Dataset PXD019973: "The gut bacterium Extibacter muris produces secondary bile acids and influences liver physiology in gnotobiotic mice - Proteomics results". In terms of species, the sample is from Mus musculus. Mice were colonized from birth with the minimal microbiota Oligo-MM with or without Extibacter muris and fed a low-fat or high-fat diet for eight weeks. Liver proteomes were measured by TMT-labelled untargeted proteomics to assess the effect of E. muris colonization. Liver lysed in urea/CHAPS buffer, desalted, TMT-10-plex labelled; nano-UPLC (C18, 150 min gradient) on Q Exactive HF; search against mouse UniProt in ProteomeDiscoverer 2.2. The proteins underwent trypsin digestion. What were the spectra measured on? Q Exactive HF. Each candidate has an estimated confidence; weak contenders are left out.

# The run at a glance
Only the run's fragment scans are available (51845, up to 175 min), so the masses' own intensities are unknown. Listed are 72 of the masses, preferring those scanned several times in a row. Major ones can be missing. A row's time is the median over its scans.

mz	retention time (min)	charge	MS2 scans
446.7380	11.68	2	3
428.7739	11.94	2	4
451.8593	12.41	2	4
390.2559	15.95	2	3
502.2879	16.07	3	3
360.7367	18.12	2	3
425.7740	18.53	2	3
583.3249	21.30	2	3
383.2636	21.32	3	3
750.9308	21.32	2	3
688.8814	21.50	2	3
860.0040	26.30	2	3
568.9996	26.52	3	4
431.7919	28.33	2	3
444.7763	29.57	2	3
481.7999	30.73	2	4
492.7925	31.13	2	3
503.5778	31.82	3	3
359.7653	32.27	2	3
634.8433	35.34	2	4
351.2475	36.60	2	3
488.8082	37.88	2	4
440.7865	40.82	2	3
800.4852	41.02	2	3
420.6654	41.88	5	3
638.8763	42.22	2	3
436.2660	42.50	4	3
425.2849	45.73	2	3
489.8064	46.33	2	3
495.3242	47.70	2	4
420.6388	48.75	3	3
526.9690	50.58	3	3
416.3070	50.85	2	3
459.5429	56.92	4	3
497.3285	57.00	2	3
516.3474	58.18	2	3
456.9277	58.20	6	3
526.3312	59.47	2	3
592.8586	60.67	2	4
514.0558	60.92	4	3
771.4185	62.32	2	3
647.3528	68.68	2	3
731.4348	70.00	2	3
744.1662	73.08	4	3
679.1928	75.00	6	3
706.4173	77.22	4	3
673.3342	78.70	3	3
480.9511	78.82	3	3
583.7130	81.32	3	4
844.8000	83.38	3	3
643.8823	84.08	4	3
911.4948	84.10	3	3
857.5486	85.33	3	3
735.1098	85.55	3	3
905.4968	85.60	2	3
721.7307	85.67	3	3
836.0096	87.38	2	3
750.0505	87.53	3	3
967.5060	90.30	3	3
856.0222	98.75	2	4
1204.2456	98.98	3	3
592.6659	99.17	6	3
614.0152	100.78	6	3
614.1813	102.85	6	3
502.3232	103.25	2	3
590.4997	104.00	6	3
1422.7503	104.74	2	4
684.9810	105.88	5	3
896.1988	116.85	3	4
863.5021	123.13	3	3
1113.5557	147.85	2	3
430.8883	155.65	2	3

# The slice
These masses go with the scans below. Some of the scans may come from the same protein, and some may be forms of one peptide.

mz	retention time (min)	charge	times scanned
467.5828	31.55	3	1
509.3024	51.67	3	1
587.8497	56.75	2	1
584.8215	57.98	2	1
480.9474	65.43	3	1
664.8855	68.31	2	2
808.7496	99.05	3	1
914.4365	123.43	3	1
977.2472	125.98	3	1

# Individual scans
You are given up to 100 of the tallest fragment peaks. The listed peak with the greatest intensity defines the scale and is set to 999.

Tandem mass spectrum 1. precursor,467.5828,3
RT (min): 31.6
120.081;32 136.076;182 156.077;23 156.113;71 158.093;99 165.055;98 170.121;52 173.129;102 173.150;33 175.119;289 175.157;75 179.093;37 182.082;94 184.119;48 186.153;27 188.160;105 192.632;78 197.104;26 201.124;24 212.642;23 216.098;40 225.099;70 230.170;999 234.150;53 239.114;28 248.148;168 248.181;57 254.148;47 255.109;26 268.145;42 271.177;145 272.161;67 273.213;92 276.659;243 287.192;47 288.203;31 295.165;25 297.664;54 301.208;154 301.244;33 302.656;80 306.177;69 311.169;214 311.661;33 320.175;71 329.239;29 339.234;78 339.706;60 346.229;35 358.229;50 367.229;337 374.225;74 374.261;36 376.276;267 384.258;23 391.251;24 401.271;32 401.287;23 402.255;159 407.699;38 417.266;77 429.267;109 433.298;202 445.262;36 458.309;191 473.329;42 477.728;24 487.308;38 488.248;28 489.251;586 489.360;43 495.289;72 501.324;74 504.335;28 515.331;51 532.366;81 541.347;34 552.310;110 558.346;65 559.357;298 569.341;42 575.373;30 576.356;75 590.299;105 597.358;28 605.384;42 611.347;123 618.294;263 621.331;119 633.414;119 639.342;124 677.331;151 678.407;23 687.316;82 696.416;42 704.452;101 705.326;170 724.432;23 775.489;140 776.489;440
Sequence: (+229.16)-GSDESHTGILR
ID confidence: 0.99
Protein: Methionine-R-sulfoxide reductase B2, mitochondrial (Msrb2, Q78J03)
Peak labels:
158.093,y1-NH3
175.119,y1
192.632,y3-NH3^2
230.170,whole tag
254.148,int. TGI-H2O
271.177,y2-NH3
272.161,int. TGI
287.192,b1
288.203,y2
339.706,y6-H2O^2
346.229,a2
374.225,b2
384.258,y3-NH3
401.287,y3
458.309,y4
489.251,b3
541.347,y5-H2O
559.357,y5
590.299,a4
618.294,b4
677.331,a5
678.407,y6-H2O
687.316,b5-H2O
696.416,y6
705.326,b5

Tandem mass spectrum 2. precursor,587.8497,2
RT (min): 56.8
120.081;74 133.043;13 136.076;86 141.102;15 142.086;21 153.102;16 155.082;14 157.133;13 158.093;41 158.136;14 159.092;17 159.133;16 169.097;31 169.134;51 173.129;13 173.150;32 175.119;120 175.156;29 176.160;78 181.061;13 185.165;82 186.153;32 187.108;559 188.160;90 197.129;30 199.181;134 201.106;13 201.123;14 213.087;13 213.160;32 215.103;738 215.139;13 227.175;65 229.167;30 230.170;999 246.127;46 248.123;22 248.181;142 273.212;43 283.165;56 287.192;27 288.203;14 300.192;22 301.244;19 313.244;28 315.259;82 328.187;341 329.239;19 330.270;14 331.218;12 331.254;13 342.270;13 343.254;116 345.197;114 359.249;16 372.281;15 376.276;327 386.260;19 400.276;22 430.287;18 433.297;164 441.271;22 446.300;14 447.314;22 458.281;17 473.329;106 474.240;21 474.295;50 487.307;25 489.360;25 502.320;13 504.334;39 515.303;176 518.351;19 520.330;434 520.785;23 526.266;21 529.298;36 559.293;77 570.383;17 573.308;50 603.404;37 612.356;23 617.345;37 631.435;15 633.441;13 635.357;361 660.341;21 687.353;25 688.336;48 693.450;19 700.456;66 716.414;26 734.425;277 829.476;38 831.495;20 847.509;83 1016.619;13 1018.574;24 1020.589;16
Sequence: DVIIVDSGK(+229.16)
ID confidence: 0.99
Protein: Peptidyl-prolyl cis-trans isomerase B (Ppib, P24369)
Peak labels:
185.165,int. VI-CO
187.108,a2
199.181,int. II-CO
213.160,int. VI
215.103,b2
227.175,int. II
230.170,whole tag
300.192,a3
328.187,b3
359.249,y1-NH3
376.276,y1
433.297,y2
441.271,b4
502.320,y3-H2O
520.330,y3
617.345,y4-H2O
635.357,y4
716.414,y5-H2O
734.425,y5
847.509,y6

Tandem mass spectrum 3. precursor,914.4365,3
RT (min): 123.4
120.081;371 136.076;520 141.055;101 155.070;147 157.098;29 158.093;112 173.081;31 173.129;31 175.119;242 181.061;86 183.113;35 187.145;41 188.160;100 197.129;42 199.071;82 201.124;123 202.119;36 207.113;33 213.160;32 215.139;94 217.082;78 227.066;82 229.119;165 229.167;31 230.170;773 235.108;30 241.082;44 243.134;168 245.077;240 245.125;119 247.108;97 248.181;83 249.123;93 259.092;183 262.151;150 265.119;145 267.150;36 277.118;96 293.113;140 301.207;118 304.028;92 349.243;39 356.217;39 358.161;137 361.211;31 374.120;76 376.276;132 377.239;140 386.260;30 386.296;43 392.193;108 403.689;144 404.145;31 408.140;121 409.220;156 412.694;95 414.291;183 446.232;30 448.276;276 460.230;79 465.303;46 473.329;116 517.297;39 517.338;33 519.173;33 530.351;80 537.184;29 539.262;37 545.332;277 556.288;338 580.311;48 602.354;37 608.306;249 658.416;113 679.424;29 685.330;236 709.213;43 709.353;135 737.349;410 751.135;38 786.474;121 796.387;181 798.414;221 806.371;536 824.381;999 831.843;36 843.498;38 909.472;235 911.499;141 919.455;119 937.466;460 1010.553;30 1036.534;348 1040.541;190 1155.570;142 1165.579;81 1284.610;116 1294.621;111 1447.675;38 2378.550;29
Sequence: (+229.16)-FAC(+57.02)ESIVEEYEDELIEFFSR
ID confidence: 0.99
Protein: Protein canopy homolog 2 (Cnpy2, Q9QXT0)
Peak labels:
120.081,immonium F
136.076,immonium Y
158.093,y1-NH3
173.129,int. SI-CO
175.119,y1
183.113,int. SI-H2O
199.071,int. ES-H2O
201.124,int. SI
207.113,int. FS-CO
213.160,int. IV
215.139,int. EL-CO
217.082,int. ES
227.066,int. ED-H2O
229.119,int. VE
230.170,whole tag
235.108,int. FS
241.082,int. EE-H2O
243.134,int. EL
245.077,int. ED
245.125,y2-NH3
249.123,int. EF-CO
259.092,int. EE
262.151,y2
265.119,int. EY-CO
277.118,int. EF
293.113,int. EY
349.243,a1
356.217,int. ELI
358.161,int. VEE
374.120,int. EDE
377.239,b1
392.193,y3-NH3
408.140,int. YED
409.220,y3
448.276,b2
537.184,int. EYED
539.262,y4-NH3
556.288,y4
580.311,a3
608.306,b3
685.330,y5
709.353,a4
737.349,b4
796.387,a5
798.414,y6
806.371,b5-H2O
824.381,b5
909.472,a6
911.499,y7
919.455,b6-H2O
937.466,b6
1036.534,b7
1040.541,y8
1155.570,y9
1165.579,b8
1284.610,y10
1294.621,b9
1447.675,y11

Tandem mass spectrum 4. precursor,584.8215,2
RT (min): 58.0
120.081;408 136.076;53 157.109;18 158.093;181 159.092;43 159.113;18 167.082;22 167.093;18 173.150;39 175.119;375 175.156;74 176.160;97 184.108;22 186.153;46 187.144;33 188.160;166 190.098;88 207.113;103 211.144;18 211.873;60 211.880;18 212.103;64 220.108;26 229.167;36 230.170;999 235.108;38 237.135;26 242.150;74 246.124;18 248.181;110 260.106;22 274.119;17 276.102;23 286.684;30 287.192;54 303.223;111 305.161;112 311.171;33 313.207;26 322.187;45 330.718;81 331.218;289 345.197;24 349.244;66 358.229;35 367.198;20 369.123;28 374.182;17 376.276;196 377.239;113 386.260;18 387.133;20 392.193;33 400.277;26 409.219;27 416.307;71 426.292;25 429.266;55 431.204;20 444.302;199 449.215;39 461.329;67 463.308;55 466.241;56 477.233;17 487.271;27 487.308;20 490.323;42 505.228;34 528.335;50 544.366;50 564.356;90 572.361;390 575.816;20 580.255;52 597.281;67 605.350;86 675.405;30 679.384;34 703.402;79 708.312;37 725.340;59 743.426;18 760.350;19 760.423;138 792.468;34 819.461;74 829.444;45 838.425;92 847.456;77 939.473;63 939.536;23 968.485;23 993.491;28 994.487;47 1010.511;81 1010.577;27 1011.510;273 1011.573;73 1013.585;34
Sequence: (+229.16)-TIQMGSFR
ID confidence: 0.99
Protein: Protein canopy homolog 2 (Cnpy2, Q9QXT0)
Peak labels:
120.081,immonium F
157.109,y1-H2O
158.093,y1-NH3
175.119,y1
230.170,whole tag
276.102,int. MGS
303.223,a1
305.161,y2-NH3
322.187,y2
331.218,b1
392.193,y3-NH3
409.219,y3
416.307,a2
426.292,b2-H2O
444.302,b2
449.215,y4-NH3
466.241,y4
544.366,a3
572.361,b3
575.816,prec-H2O^2
580.255,y5-NH3
597.281,y5
675.405,a4
703.402,b4
708.312,y6-NH3
725.340,y6
760.423,b5
819.461,a6
829.444,b6-H2O
838.425,y7
847.456,b6

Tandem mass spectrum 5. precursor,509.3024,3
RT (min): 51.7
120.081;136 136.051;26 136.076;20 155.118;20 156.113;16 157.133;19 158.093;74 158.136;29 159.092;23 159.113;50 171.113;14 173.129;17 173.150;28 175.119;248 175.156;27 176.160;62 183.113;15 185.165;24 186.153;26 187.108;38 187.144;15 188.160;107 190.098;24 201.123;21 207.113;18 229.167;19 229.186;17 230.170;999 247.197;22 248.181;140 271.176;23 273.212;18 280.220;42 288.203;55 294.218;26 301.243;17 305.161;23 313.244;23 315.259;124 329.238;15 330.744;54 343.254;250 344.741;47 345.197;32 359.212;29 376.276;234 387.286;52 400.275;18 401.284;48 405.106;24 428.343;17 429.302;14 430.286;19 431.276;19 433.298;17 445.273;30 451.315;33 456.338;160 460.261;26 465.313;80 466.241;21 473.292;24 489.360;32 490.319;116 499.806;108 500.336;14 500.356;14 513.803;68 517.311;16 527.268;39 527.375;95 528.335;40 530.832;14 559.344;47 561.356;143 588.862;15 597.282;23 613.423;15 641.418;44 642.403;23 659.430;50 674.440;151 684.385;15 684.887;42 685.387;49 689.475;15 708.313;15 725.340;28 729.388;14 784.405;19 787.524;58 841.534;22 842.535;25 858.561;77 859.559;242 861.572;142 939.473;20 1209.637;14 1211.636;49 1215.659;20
Relative to scan 4, this peptide measures about 357.26 Da heavier. Recurring here: that scan's y1, y4, y5 and y6.
Sequence: (+229.16)-K(+229.16)TIQMGSFR
ID confidence: 0.90
Protein: Protein canopy homolog 2 (Cnpy2, Q9QXT0)
Peak labels:
120.081,immonium F
158.093,y1-NH3
175.119,y1
230.170,whole tag
294.218,b1^2
305.161,y2-NH3
344.741,b2^2
401.284,b3^2
465.313,b4^2
466.241,y4
530.832,b5^2
559.344,b6^2
597.282,y5
708.313,y6-NH3
725.340,y6
939.473,y8

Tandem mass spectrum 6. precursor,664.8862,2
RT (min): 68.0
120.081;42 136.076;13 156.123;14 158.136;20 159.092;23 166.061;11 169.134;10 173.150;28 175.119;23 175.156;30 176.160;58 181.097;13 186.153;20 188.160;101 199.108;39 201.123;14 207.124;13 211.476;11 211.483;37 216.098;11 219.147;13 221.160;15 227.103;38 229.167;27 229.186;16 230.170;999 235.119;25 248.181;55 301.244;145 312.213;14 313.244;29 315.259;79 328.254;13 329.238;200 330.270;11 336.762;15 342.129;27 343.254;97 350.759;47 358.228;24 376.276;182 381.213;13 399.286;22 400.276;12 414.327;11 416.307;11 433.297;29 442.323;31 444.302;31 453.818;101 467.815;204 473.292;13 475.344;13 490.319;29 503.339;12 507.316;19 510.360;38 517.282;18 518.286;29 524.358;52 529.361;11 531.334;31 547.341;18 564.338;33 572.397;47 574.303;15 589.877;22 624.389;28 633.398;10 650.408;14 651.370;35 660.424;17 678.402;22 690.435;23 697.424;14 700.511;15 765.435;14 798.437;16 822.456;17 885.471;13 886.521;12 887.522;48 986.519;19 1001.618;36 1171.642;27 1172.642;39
Sequence: (+229.16)-LTSFSGMK(+229.16)
ID confidence: 0.99
Protein: Selenide, water dikinase 2 (Sephs2, P97364)
Peak labels:
120.081,immonium F
230.170,whole tag
315.259,a1
343.254,b1
376.276,y1
416.307,a2
444.302,b2
503.339,a3
507.316,y2
531.334,b3
564.338,y3
650.408,a4
651.370,y4
678.402,b4
765.435,b5
798.437,y5
822.456,b6
885.471,y6
986.519,y7

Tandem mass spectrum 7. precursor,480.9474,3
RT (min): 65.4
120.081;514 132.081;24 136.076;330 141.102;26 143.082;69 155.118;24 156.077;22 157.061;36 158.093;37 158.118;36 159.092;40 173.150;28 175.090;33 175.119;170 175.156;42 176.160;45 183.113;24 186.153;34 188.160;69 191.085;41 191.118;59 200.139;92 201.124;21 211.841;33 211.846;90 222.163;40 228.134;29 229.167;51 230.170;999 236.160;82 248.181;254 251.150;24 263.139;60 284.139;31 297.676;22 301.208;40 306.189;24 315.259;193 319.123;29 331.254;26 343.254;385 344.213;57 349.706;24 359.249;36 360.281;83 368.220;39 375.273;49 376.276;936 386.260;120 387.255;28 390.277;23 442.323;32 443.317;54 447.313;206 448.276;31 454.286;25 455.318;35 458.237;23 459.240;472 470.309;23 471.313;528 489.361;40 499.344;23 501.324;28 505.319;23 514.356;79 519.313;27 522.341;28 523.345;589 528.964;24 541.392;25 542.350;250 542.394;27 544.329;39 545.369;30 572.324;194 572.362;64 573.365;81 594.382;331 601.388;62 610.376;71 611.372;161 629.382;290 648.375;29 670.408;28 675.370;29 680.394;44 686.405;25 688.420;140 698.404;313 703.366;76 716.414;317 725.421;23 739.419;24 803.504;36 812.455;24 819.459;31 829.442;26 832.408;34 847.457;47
Sequence: (+229.16)-IQASSMAFK(+229.16)
ID confidence: 0.99
Protein: Transgelin-2 (Tagln2, Q9WVA4)
Peak labels:
120.081,immonium F
230.170,whole tag
315.259,a1
343.254,b1
359.249,y1-NH3
376.276,y1
443.317,a2
454.286,b2-NH3
471.313,b2
514.356,a3
523.345,y2
542.350,b3
594.382,y3
601.388,a4
611.372,b4-H2O
629.382,b4
688.420,a5
698.404,b5-H2O
716.414,b5
725.421,y4
812.455,y5
819.459,a6
829.442,b6-H2O
847.457,b6

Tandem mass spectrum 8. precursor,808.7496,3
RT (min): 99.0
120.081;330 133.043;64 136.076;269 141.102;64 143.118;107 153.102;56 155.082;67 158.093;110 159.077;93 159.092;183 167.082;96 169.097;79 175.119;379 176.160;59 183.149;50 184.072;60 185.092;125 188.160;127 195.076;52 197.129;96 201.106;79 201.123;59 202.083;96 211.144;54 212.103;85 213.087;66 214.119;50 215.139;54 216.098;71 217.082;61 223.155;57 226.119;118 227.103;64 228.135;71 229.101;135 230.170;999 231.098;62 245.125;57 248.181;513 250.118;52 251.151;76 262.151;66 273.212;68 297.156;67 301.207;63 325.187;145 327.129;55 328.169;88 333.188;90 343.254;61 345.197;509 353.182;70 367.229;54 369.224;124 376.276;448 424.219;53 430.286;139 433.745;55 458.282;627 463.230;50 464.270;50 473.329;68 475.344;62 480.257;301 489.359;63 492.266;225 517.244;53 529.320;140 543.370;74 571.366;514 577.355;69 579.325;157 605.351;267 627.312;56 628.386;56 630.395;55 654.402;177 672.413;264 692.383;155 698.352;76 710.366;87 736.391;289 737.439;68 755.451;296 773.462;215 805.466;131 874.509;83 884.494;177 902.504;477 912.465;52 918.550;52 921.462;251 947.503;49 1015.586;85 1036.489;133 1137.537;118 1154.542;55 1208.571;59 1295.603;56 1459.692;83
Sequence: (+229.16)-DIITTELNSATDNPMVFASR
ID confidence: 0.99
Protein: Histidine ammonia-lyase (Hal, P35492)
Peak labels:
120.081,immonium F
158.093,y1-NH3
159.077,int. SA
175.119,y1
184.072,int. NS-H2O
197.129,int. IT-H2O
201.106,int. PM-CO
202.083,int. NS
212.103,int. NP
213.087,int. TE-H2O
215.139,int. IT
217.082,int. TD
228.135,int. LN
229.101,int. PM
230.170,whole tag
231.098,int. TE
245.125,y2-NH3
262.151,y2
327.129,int. DNP
328.169,int. PMV
333.188,y3
345.197,b1
430.286,a2
458.282,b2
463.230,y4-NH3
480.257,y4
543.370,a3
571.366,b3
579.325,y5
654.402,b4-H2O
672.413,b4
710.366,y6
755.451,b5-H2O
773.462,b5
874.509,a6
884.494,b6-H2O
902.504,b6
921.462,y8
1015.586,b7
1036.489,y9
1137.537,y10
1208.571,y11
1295.603,y12

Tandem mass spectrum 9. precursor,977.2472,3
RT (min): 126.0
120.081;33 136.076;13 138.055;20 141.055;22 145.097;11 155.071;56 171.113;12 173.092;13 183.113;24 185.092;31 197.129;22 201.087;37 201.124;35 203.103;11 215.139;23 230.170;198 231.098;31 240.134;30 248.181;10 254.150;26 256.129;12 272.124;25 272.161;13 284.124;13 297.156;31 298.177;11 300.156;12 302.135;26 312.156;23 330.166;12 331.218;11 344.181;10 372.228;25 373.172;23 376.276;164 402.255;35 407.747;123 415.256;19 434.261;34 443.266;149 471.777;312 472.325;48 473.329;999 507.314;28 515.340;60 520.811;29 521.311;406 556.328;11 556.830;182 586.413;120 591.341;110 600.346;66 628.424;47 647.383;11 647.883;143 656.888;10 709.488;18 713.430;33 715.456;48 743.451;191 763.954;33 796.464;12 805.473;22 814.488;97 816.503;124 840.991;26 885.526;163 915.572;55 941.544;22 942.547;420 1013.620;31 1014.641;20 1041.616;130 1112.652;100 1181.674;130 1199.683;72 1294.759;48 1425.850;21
Sequence: (+229.16)-MK(+229.16)GWGWLALLLGVLLGTAWARR at M+3
ID confidence: 0.55
Protein: Protein canopy homolog 2 (Cnpy2, Q9QXT0), if the peptide is right
Peak labels:
331.218,y2
402.255,y3
591.341,y11-H2O^2
600.346,y11^2
647.883,y12-H2O^2
656.888,y12^2
713.430,y13^2
1181.674,y11-H2O
1199.683,y11
1294.759,y12-H2O
1425.850,y13

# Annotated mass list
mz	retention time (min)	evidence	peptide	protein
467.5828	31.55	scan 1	(+229.16)-GSDESHTGILR	Msrb2
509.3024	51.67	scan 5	(+229.16)-K(+229.16)TIQMGSFR	Cnpy2
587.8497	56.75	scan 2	DVIIVDSGK(+229.16)	Ppib
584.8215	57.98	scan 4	(+229.16)-TIQMGSFR	Cnpy2
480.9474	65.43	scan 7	(+229.16)-IQASSMAFK(+229.16)	Tagln2
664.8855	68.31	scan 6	(+229.16)-LTSFSGMK(+229.16)	Sephs2
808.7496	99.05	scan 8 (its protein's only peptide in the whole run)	(+229.16)-DIITTELNSATDNPMVFASR	Hal (rests on one peptide)
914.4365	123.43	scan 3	(+229.16)-FAC(+57.02)ESIVEEYEDELIEFFSR	Cnpy2
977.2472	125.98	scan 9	(+229.16)-MK(+229.16)GWGWLALLLGVLLGTAWARR at M+3 (uncertain)	Cnpy2, if the peptide is right

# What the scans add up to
- Scans 3, 4 and 5: 3 peptides of Protein canopy homolog 2 (Cnpy2, Q9QXT0). These scans cover residues 49-57 and 135-154 of its 182 residues. Scan 9 may belong here too.